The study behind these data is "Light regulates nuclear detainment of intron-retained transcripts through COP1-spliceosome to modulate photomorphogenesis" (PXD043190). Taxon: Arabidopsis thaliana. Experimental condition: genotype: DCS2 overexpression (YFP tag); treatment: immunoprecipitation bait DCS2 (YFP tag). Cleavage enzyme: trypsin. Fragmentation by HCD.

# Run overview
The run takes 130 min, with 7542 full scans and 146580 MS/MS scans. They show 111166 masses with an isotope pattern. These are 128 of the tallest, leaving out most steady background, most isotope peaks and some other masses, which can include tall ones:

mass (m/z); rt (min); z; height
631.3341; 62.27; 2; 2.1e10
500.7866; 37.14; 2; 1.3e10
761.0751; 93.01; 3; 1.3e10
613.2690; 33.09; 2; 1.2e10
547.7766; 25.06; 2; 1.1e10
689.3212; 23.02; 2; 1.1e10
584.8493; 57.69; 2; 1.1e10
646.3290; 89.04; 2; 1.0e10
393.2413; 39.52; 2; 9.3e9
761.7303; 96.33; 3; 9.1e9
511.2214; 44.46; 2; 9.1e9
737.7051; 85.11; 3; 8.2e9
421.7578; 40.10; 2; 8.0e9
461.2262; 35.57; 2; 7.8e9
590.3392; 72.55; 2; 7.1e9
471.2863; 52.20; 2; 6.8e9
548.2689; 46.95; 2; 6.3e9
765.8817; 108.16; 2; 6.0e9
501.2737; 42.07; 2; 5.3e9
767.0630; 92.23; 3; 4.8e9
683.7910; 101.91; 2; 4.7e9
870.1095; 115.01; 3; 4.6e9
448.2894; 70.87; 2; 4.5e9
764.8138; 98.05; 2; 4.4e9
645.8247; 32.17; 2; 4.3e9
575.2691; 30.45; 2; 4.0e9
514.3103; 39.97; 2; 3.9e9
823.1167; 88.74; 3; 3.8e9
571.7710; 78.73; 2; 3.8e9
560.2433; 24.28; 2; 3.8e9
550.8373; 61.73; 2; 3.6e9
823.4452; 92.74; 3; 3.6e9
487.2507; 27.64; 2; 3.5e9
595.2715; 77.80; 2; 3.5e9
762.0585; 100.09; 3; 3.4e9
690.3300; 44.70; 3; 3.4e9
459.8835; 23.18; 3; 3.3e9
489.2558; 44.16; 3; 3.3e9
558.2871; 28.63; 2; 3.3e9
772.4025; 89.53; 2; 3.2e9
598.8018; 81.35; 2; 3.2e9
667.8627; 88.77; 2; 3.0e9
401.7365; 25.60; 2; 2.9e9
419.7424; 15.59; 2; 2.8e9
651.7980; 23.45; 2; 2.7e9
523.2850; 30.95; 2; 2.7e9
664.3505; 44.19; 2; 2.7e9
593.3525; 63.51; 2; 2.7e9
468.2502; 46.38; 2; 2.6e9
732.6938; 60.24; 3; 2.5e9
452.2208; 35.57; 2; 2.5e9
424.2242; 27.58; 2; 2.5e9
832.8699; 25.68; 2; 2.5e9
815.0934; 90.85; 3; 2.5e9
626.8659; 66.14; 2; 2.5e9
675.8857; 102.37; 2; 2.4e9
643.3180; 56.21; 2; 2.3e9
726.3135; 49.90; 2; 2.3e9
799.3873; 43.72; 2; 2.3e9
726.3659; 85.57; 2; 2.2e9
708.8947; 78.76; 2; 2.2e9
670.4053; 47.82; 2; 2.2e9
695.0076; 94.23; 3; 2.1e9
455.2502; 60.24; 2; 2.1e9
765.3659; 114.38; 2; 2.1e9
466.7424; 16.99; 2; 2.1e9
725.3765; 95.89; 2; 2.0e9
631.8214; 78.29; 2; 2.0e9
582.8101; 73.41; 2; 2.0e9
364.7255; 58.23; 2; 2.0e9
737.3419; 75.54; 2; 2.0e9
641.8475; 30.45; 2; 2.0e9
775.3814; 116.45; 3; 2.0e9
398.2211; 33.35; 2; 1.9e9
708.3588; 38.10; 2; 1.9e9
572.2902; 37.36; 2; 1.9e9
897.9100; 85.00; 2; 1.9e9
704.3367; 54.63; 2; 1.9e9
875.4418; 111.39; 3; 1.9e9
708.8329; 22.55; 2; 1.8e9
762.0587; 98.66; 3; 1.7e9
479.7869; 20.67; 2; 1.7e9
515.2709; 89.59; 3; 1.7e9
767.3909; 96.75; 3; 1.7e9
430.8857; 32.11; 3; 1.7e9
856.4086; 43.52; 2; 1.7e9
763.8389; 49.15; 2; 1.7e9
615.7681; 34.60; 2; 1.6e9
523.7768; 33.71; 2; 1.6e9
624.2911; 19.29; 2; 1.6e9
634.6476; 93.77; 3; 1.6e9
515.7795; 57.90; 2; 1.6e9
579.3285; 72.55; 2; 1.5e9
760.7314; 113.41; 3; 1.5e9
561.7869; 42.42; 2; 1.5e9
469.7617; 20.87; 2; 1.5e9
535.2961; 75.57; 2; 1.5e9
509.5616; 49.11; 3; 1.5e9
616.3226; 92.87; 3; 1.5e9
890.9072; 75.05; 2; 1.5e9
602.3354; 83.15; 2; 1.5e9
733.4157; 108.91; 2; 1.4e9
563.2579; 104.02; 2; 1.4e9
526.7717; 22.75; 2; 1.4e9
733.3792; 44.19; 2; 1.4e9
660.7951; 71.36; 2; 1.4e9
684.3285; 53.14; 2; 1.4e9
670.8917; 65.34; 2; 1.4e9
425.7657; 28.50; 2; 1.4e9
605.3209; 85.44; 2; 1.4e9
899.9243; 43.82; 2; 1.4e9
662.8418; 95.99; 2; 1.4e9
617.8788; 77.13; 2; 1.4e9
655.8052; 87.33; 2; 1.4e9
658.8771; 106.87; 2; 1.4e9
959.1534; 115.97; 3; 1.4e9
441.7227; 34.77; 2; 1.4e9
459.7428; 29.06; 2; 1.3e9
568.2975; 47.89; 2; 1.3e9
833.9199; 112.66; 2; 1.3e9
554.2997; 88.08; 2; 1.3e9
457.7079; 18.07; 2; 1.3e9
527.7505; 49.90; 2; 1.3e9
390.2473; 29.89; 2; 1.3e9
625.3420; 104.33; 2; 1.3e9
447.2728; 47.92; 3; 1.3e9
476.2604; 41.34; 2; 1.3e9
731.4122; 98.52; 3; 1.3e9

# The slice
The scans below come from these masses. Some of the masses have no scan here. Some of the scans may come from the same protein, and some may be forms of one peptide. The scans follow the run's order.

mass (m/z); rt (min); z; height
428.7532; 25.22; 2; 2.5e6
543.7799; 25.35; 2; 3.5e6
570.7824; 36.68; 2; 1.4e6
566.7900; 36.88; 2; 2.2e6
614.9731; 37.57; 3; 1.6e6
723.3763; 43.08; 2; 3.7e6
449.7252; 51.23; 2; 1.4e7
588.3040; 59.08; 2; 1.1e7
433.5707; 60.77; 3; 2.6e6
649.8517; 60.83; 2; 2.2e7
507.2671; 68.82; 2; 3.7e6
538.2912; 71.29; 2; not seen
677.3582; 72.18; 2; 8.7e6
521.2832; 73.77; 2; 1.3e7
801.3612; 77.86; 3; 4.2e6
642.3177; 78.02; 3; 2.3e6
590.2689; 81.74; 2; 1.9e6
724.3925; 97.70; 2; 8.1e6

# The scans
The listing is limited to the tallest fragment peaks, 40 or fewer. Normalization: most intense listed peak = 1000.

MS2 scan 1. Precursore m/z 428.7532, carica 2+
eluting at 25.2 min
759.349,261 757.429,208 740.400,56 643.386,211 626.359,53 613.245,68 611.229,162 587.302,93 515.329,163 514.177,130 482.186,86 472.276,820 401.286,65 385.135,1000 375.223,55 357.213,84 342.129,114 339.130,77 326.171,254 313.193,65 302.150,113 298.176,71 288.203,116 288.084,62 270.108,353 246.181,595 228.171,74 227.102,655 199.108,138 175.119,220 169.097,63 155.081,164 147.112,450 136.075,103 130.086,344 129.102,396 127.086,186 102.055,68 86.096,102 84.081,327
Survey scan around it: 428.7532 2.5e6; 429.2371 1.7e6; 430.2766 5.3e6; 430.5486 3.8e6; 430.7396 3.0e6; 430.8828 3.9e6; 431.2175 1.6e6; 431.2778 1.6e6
Annotation:
* 175.12 = y(1)
* 288.20 = y(2)
* 401.29 = y(3)
* 515.33 = y(4)
* 643.39 = y(5)
* 757.43 = y(6)
* 626.36 = y(5)-NH3
* 740.40 = y(6)-NH3
* 86.10 = immonium L/I
Peptide matches:
- VNQNIIR - 90%
From: Probable 6-phosphogluconolactonase 2 (PGL2, Q8LG70)

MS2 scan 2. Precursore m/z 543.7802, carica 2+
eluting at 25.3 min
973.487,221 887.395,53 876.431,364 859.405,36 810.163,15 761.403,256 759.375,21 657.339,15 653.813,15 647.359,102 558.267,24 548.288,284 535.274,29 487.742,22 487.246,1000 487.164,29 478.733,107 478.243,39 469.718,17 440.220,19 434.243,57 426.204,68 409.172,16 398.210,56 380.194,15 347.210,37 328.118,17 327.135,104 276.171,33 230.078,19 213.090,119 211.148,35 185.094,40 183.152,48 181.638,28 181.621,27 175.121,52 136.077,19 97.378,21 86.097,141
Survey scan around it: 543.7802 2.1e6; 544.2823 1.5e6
Annotation:
* 175.12 = y(1)
* 276.17 = y(2)
* 347.21 = y(3)
* 434.24 = y(4)
* 548.29 = y(5)
* 647.36 = y(6)
* 761.40 = y(7)
* 876.43 = y(8)
* 973.49 = y(9)
* 487.25 = y(9)^2
* 211.15 = b(2)
* 440.22 = b(4)
* 859.41 = y(8)-NH3
* 478.24 = y(9)-H2O^2
* 478.73 = y(9)-NH3^2
* 183.15 = a(2)
* 535.27 = parent-NH3^2
* 185.09 = int. PD-CO
* 213.09 = int. PD
* 327.14 = int. PDN
* 426.20 = int. PDNV
* 86.10 = immonium L/I
Peptide matches:
- IPDNVNSATR - 99%
From: Probable inactive receptor kinase At5g16590 (At5g16590, Q9FMD7) (or a close relative)

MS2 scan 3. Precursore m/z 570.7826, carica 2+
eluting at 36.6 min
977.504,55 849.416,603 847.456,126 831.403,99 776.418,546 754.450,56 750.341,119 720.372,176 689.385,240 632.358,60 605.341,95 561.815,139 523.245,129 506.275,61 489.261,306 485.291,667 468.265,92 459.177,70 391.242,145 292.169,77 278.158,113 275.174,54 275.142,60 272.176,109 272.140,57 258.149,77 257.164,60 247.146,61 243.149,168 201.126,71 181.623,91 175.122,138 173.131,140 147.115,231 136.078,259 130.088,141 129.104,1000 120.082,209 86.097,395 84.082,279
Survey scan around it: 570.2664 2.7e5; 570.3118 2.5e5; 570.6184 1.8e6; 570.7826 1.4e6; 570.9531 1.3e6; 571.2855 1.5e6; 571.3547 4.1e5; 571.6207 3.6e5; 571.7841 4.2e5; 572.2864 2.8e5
Annotation:
* 147.12 = y(1)
* 278.16 = y(2)
* 391.24 = y(3)
* 506.28 = y(4)
* 605.34 = y(5)
* 720.37 = y(6)
* 849.42 = y(7)
* 977.50 = y(8)
* 489.26 = y(8)^2
* 292.17 = b(2)
* 750.34 = b(6)
* 129.10 = y(1)-H2O
* 130.09 = y(1)-NH3
* 831.40 = y(7)-H2O
* 275.14 = b(2)-NH3
* 459.18 = int. EDVD
* 84.08 = immonium K-NH3
* 86.10 = immonium L/I
* 136.08 = immonium Y
Peptide matches:
- YKEDVDLMK - 99%
From: Beta-glucosidase 44 (BGLU44, Q9LV33)

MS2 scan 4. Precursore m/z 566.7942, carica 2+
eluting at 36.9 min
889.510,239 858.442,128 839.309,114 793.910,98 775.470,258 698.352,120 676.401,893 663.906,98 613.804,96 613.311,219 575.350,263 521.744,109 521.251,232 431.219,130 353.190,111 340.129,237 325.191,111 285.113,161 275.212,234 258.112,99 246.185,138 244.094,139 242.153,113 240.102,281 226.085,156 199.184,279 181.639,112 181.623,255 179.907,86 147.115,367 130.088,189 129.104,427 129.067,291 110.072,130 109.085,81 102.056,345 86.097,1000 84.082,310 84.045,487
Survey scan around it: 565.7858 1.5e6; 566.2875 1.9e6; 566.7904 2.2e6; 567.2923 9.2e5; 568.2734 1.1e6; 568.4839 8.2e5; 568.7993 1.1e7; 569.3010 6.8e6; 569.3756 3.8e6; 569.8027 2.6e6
Annotation:
* 147.12 = y(1)
* 246.19 = y(2)
* 575.35 = y(5)
* 676.40 = y(6)
* 775.47 = y(7)
* 889.51 = y(8)
* 244.09 = b(2)
* 129.10 = y(1)-H2O
* 130.09 = y(1)-NH3
* 226.09 = b(2)-H2O
* 340.13 = b(3)-H2O
* 102.06 = a(1)
* 431.22 = int. TSEI
* 84.05 = immonium E-H2O
* 84.08 = immonium K-NH3
* 86.10 = immonium L/I
Peptide matches:
- ENNVTSEIVK - 99%
From: Valine--tRNA ligase, mitochondrial 1 (TWN2, P93736)

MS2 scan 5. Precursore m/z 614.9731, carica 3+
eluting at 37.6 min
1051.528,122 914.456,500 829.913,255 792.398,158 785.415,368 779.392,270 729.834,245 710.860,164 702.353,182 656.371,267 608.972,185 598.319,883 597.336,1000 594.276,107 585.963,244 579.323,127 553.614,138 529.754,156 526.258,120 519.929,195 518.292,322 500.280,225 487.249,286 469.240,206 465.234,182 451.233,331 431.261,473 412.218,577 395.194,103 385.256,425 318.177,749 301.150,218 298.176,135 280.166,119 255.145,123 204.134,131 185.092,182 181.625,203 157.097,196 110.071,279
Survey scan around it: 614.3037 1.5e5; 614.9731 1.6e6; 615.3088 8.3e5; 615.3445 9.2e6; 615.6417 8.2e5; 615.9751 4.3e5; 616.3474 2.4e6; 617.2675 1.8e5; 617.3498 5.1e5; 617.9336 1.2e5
Annotation:
* 385.26 = y(3)
* 500.28 = y(4)
* 656.37 = y(6)
* 785.42 = y(7)
* 914.46 = y(8)
* 1051.53 = y(9)
* 526.26 = y(9)^2
* 710.86 = y(12)^2
* 779.39 = y(13)^2
* 519.93 = y(13)^3
* 829.91 = y(14)^2
* 553.61 = y(14)^3
* 585.96 = y(15)^3
* 185.09 = b(2)
* 792.40 = b(7)
* 465.23 = b(8)^2
* 529.75 = b(9)^2
* 594.28 = b(10)^2
* 729.83 = b(13)^2
* 255.15 = y(2)-NH3
* 702.35 = y(12)-NH3^2
* 157.10 = a(2)
* 608.97 = parent-H2O^3
* 110.07 = immonium H
Peptide matches:
- SPTHQQLHEEGVDLPR - 99%
From: Probable inactive receptor kinase At5g16590 (At5g16590, Q9FMD7)

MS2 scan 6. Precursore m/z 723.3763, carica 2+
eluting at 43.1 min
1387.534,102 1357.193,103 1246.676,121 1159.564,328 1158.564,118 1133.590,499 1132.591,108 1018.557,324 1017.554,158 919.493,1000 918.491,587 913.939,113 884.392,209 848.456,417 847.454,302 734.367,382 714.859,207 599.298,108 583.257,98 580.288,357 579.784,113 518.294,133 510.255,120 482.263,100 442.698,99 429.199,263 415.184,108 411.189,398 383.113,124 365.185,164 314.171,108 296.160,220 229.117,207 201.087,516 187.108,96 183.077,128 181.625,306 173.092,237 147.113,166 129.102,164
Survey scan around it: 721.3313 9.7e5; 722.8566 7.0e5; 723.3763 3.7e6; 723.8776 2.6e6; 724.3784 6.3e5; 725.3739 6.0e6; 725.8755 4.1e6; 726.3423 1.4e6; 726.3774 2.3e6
Annotation:
* 147.11 = y(1)
* 518.29 = y(4)
* 734.37 = y(6)
* 847.45 = y(7)
* 918.49 = y(8)
* 1017.55 = y(9)
* 1132.59 = y(10)
* 201.09 = b(2)
* 314.17 = b(3)
* 429.20 = b(4)
* 599.30 = b(6)
* 129.10 = y(1)-H2O
* 183.08 = b(2)-H2O
* 296.16 = b(3)-H2O
* 411.19 = b(4)-H2O
* 510.26 = b(5)-H2O
* 173.09 = a(2)
* 714.86 = parent-NH3^2
* 229.12 = int. LD
Peptide matches:
- EALDVAITDENKK - 99%
From: Valine--tRNA ligase, mitochondrial 1 (TWN2, P93736)

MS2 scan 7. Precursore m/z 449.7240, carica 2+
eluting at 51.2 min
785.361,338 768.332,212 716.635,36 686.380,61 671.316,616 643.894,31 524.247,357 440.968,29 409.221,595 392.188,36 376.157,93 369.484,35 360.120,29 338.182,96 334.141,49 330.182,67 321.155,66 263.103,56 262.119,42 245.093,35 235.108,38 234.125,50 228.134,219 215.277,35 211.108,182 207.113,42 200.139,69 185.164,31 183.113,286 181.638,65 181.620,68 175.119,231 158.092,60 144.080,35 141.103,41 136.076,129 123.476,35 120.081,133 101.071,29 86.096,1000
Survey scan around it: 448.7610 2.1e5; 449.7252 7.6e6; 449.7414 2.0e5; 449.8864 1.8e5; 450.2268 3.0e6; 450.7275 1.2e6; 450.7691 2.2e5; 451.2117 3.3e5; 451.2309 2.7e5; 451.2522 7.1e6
Annotation:
* 175.12 = y(1)
* 338.18 = y(2)
* 409.22 = y(3)
* 524.25 = y(4)
* 671.32 = y(5)
* 785.36 = y(6)
* 228.13 = b(2)
* 158.09 = y(1)-NH3
* 321.16 = y(2)-NH3
* 392.19 = y(3)-NH3
* 768.33 = y(6)-NH3
* 211.11 = b(2)-NH3
* 200.14 = a(2)
* 207.11 = int. AY-CO
* 234.13 = int. NF-CO
* 235.11 = int. AY
* 262.12 = int. NF
* 263.10 = int. FD
* 334.14 = int. FDA
* 86.10 = immonium L/I
* 120.08 = immonium F
* 136.08 = immonium Y
Peptide matches:
- LNFDAYR - 99%
From: Beta-glucosidase 44 (BGLU44, Q9LV33)

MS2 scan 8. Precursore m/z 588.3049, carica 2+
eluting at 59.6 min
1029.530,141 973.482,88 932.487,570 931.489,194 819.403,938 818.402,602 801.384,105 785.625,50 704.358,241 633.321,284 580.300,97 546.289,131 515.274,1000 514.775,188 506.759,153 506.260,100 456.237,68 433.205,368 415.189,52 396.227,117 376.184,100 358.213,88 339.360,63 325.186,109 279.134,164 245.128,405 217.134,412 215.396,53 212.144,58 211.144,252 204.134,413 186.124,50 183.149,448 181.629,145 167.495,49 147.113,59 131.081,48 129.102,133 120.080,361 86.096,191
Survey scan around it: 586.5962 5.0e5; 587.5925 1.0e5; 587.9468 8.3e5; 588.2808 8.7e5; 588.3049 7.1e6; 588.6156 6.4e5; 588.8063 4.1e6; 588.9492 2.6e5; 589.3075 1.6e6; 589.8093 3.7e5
Annotation:
* 147.11 = y(1)
* 204.13 = y(2)
* 376.18 = y(4)
* 433.21 = y(5)
* 546.29 = y(6)
* 633.32 = y(7)
* 704.36 = y(8)
* 818.40 = y(9)
* 931.49 = y(10)
* 514.78 = y(11)^2
* 245.13 = b(2)
* 358.21 = b(3)
* 129.10 = y(1)-H2O
* 186.12 = y(2)-H2O
* 506.26 = y(11)-NH3^2
* 217.13 = a(2)
* 183.15 = int. PI-CO
* 211.14 = int. PI
* 325.19 = int. PIN
* 396.23 = int. PINA
* 86.10 = immonium L/I
* 120.08 = immonium F
Peptide matches:
- FPINASIGGDGK - 99%
From: Large ribosomal subunit protein uL6z/uL6y (RPL9B, P49209)

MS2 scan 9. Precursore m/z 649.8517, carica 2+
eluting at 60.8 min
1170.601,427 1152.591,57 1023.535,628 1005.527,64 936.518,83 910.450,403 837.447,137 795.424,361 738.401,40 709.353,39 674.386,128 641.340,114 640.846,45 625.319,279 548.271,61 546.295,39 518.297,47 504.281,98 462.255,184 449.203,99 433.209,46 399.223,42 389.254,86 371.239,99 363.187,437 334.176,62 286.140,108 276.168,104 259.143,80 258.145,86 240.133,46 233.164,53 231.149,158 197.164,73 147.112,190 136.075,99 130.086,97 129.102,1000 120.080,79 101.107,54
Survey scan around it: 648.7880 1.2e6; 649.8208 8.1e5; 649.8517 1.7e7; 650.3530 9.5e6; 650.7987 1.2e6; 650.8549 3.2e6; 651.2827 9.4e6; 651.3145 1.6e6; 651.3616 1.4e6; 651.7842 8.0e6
Annotation:
* 147.11 = y(1)
* 363.19 = y(3)
* 462.26 = y(4)
* 625.32 = y(5)
* 738.40 = y(6)
* 795.42 = y(7)
* 910.45 = y(8)
* 1170.60 = y(10)
* 276.17 = b(2)
* 389.25 = b(3)
* 504.28 = b(4)
* 674.39 = b(6)
* 837.45 = b(7)
* 936.52 = b(8)
* 1152.59 = b(10)
* 129.10 = y(1)-H2O
* 130.09 = y(1)-NH3
* 258.15 = y(2)-H2O
* 259.14 = b(2)-NH3
* 371.24 = b(3)-H2O
* 101.11 = a(1)
* 640.85 = parent-H2O^2
* 641.34 = parent-NH3^2
* 286.14 = int. LDG
* 334.18 = int. GIY
* 399.22 = int. LDGI
* 433.21 = int. FLDG
* 449.20 = int. DGIY
* 120.08 = immonium F
* 136.08 = immonium Y
Peptide matches:
- KFLDGIYVSEK - 99%
From: Large ribosomal subunit protein uL6z/uL6y (RPL9B, P49209) (or a close relative)

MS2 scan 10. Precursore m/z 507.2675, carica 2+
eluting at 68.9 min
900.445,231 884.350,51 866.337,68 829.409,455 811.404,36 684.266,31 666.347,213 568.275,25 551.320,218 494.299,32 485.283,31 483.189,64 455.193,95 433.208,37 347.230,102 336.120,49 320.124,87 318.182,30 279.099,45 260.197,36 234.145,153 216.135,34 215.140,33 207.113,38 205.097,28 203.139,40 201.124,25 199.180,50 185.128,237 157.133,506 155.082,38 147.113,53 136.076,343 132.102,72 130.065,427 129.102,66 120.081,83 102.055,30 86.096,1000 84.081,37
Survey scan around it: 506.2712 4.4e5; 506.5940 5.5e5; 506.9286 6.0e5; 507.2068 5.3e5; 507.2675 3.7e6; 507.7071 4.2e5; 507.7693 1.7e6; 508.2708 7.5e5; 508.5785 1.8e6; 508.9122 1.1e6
Annotation:
* 147.11 = y(1)
* 234.15 = y(2)
* 347.23 = y(3)
* 494.30 = y(4)
* 551.32 = y(5)
* 666.35 = y(6)
* 829.41 = y(7)
* 900.45 = y(8)
* 185.13 = b(2)
* 129.10 = y(1)-H2O
* 216.14 = y(2)-H2O
* 811.40 = y(7)-H2O
* 157.13 = a(2)
* 201.12 = int. LS
* 205.10 = int. GF
* 279.10 = int. YD
* 318.18 = int. GFL
* 320.12 = int. DGF
* 336.12 = int. YDG
* 433.21 = int. DGFL
* 483.19 = int. YDGF
* 84.08 = immonium K-NH3
* 86.10 = immonium L/I
* 120.08 = immonium F
* 136.08 = immonium Y
Peptide matches:
- LAYDGFLSK - 99%
From: Probable 6-phosphogluconolactonase 2 (PGL2, Q8LG70)

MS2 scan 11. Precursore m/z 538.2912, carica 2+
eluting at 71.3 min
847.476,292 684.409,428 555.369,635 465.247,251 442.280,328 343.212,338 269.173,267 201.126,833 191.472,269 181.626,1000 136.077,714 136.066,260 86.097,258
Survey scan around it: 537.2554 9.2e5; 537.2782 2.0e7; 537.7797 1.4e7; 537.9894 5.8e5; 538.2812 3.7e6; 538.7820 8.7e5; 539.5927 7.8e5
Annotation:
* 343.21 = y(3)
* 442.28 = y(4)
* 555.37 = y(5)
* 684.41 = y(6)
* 847.48 = y(7)
* 201.13 = a(2)
* 86.10 = immonium L/I
* 136.08 = immonium Y
Peptide matches:
- DIYEIVPAR - 99%
From: At1g26520 (At1g26520, Q500W8)

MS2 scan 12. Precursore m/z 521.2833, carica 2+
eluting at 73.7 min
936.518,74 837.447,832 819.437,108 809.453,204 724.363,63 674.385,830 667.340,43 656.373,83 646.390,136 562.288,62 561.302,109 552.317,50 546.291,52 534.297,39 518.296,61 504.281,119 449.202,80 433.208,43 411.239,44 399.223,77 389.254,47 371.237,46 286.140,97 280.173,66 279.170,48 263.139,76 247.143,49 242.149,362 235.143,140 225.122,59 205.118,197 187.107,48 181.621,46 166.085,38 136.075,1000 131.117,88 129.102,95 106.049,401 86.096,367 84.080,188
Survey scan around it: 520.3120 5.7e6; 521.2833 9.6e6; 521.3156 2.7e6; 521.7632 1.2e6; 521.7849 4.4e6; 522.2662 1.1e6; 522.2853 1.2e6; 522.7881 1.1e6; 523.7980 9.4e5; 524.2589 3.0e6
Relative to scan 9, this peptide measures about 257.14 Da lighter. Shared peaks include scan 9's b(3), b(4), b(6), b(7) and b(8). Moved by the same mass: that scan's y(3) to 106.05 (y(1) here), y(4) to 205.12 (y(2) here).
Annotation:
* 106.05 = y(1)
* 205.12 = y(2)
* 389.25 = b(3)
* 504.28 = b(4)
* 561.30 = b(5)
* 674.39 = b(6)
* 837.45 = b(7)
* 936.52 = b(8)
* 187.11 = y(2)-H2O
* 656.37 = b(6)-H2O
* 819.44 = b(7)-H2O
* 646.39 = a(6)
* 809.45 = a(7)
* 235.14 = int. YV-CO
* 263.14 = int. YV
* 286.14 = int. LDG
* 399.22 = int. LDGI
* 433.21 = int. FLDG
* 449.20 = int. DGIY
* 84.08 = immonium K-NH3
* 86.10 = immonium L/I
* 136.08 = immonium Y
Peptide matches:
- KFLDGIYVS - 99%
From: Large ribosomal subunit protein uL6z/uL6y (RPL9B, P49209) (or a close relative)

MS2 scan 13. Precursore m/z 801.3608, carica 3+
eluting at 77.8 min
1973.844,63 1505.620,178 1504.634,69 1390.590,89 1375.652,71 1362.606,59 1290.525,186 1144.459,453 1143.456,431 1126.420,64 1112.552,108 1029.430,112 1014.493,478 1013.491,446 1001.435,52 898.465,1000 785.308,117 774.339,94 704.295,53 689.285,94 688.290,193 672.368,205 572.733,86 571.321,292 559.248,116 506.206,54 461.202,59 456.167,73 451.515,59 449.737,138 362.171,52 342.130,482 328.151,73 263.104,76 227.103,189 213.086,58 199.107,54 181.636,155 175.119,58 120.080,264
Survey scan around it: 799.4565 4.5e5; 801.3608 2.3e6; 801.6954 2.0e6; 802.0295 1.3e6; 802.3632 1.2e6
Annotation:
* 175.12 = y(1)
* 571.32 = y(5)
* 672.37 = y(6)
* 898.47 = y(8)
* 449.74 = y(8)^2
* 1013.49 = y(9)
* 1112.55 = y(10)
* 559.25 = b(5)
* 688.29 = b(6)
* 1143.46 = b(10)
* 1290.53 = b(11)
* 785.31 = b(7)-NH3
* 506.21 = b(9)-NH3^2
* 1126.42 = b(10)-NH3
* 199.11 = int. TP
* 213.09 = int. DP
* 227.10 = int. PE
* 263.10 = int. DF
* 328.15 = int. PET
* 342.13 = int. PED
* 362.17 = int. DFV
* 120.08 = immonium F
* 1014.49 = y(9)+i
* 1144.46 = b(10)+i
Peptide matches:
- RDASEENPEDFVDPETPLGER - 90%
From: Valine--tRNA ligase, mitochondrial 1 (TWN2, P93736)

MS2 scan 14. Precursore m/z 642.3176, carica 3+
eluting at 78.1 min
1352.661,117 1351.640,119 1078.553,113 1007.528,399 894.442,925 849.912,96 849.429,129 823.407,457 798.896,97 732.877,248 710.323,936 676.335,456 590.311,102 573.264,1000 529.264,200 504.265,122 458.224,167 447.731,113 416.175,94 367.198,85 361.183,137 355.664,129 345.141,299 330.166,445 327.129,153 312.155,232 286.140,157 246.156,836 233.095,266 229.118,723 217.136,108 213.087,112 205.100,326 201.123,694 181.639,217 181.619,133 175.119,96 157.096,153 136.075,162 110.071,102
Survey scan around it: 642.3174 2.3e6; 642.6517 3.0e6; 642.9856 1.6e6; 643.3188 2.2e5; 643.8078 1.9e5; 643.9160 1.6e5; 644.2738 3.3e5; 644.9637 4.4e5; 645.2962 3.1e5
Annotation:
* 175.12 = y(1)
* 246.16 = y(2)
* 361.18 = y(3)
* 573.26 = y(5)
* 710.32 = y(6)
* 355.66 = y(6)^2
* 823.41 = y(7)
* 894.44 = y(8)
* 1007.53 = y(9)
* 504.27 = y(9)^2
* 590.31 = y(11)^2
* 676.34 = y(13)^2
* 732.88 = y(14)^2
* 229.12 = b(2)
* 330.17 = b(3)
* 312.16 = b(3)-H2O
* 201.12 = a(2)
* 205.10 = int. TM-CO
* 213.09 = int. PD
* 233.10 = int. TM
* 286.14 = int. LGD
* 345.14 = int. GDTA
* 110.07 = immonium H
Peptide matches:
- VETMLGDTAIAIHPDDAR - 99%
From: Valine--tRNA ligase, mitochondrial 1 (TWN2, P93736)

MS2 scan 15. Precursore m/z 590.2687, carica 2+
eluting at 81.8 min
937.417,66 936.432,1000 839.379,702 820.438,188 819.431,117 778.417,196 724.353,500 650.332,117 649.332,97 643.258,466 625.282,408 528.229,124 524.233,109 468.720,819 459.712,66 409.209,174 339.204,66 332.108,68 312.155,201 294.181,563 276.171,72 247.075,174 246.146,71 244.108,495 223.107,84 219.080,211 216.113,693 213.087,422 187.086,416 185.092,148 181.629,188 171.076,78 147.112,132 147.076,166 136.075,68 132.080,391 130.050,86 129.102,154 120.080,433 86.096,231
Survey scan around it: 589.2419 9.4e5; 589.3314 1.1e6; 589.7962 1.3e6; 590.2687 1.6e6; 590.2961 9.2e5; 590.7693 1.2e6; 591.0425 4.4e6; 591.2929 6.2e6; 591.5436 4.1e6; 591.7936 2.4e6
Annotation:
* 147.11 = y(1)
* 294.18 = y(2)
* 409.21 = y(3)
* 524.23 = y(4)
* 625.28 = y(5)
* 724.35 = y(6)
* 839.38 = y(7)
* 936.43 = y(8)
* 468.72 = y(8)^2
* 244.11 = b(2)
* 129.10 = y(1)-H2O
* 276.17 = y(2)-H2O
* 459.71 = y(8)-H2O^2
* 216.11 = a(2)
* 185.09 = int. PD-CO
* 213.09 = int. PD
* 312.16 = int. PDV
* 332.11 = int. TDD
* 528.23 = int. PDVTD
* 643.26 = int. PDVTDD
* 120.08 = immonium F
Peptide matches:
- GWPDVTDDFK - 99%
From: Valine--tRNA ligase, mitochondrial 1 (TWN2, P93736)

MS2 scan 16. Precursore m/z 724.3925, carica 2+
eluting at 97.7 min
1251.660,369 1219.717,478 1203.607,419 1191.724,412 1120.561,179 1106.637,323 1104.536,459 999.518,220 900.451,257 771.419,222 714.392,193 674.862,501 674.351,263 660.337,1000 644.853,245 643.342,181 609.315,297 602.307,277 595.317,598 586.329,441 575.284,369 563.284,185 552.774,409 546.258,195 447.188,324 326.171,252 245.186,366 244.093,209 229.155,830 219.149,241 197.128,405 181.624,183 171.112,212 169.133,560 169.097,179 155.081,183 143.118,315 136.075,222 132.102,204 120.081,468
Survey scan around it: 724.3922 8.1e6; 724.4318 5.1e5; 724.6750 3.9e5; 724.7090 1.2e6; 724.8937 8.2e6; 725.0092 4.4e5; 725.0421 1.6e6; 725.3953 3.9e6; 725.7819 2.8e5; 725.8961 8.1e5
Annotation:
* 132.10 = y(1)
* 245.19 = y(2)
* 1251.66 = y(11)
* 674.86 = y(12)^2
* 197.13 = b(2)
* 546.26 = b(5)
* 674.35 = b(6)
* 999.52 = b(9)
* 1203.61 = b(11)
* 602.31 = b(11)^2
* 169.13 = a(2)
* 326.17 = int. PVE
* 447.19 = int. PGYE
* 575.28 = int. PGYEK
* 643.34 = int. PVEFGL
* 120.08 = immonium F
* 136.08 = immonium Y
Peptide matches:
- VPGYEKPVEFGLL - 99%
From: Valine--tRNA ligase, mitochondrial 1 (TWN2, P93736)

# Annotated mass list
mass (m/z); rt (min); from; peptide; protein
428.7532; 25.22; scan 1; VNQNIIR; PGL2
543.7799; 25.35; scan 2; IPDNVNSATR; At5g16590 (or a close relative)
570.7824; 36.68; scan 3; YKEDVDLMK; BGLU44
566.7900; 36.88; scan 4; ENNVTSEIVK; TWN2
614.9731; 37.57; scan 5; SPTHQQLHEEGVDLPR; At5g16590
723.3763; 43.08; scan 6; EALDVAITDENKK; TWN2
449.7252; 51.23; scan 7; LNFDAYR; BGLU44
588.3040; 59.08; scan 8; FPINASIGGDGK; RPL9B
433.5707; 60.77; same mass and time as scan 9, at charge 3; KFLDGIYVSEK; RPL9B (or a close relative)
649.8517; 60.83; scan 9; KFLDGIYVSEK; RPL9B (or a close relative)
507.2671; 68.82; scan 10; LAYDGFLSK; PGL2
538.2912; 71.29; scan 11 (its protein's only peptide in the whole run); DIYEIVPAR; At1g26520 (Q500W8) (rests on one peptide)
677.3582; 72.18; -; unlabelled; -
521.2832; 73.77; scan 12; KFLDGIYVS; RPL9B (or a close relative)
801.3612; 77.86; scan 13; RDASEENPEDFVDPETPLGER; TWN2
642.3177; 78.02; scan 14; VETMLGDTAIAIHPDDAR; TWN2
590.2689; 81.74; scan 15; GWPDVTDDFK; TWN2
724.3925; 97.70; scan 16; VPGYEKPVEFGLL; TWN2

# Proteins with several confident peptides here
- Scans 1 and 10: 2 peptides of Probable 6-phosphogluconolactonase 2 (PGL2, Q8LG70). These scans cover residues 88-96 and 132-138 of its 259 residues.
- Scans 2 and 5: 2 peptides of Probable inactive receptor kinase At5g16590 (At5g16590, Q9FMD7). These scans cover residues 151-160 and 537-552 of its 625 residues. 1 of the peptides could also come from a close relative.
- Scans 3 and 7: 2 peptides of Beta-glucosidase 44 (BGLU44, Q9LV33). These scans cover residues 99-107 and 109-115 of its 512 residues.
- Scans 4, 6, 13, 14, 15 and 16: 6 peptides of Valine--tRNA ligase, mitochondrial 1 (TWN2, P93736). These scans cover residues 109-129, 336-348, 369-386, 521-533, 635-644 and 976-985 of its 1108 residues.
- Scans 8, 9 and 12: 3 peptides of Large ribosomal subunit protein uL6z/uL6y (RPL9B, P49209). These scans cover residues 102-113 and 177-187 of its 194 residues. 2 of the peptides could also come from a close relative.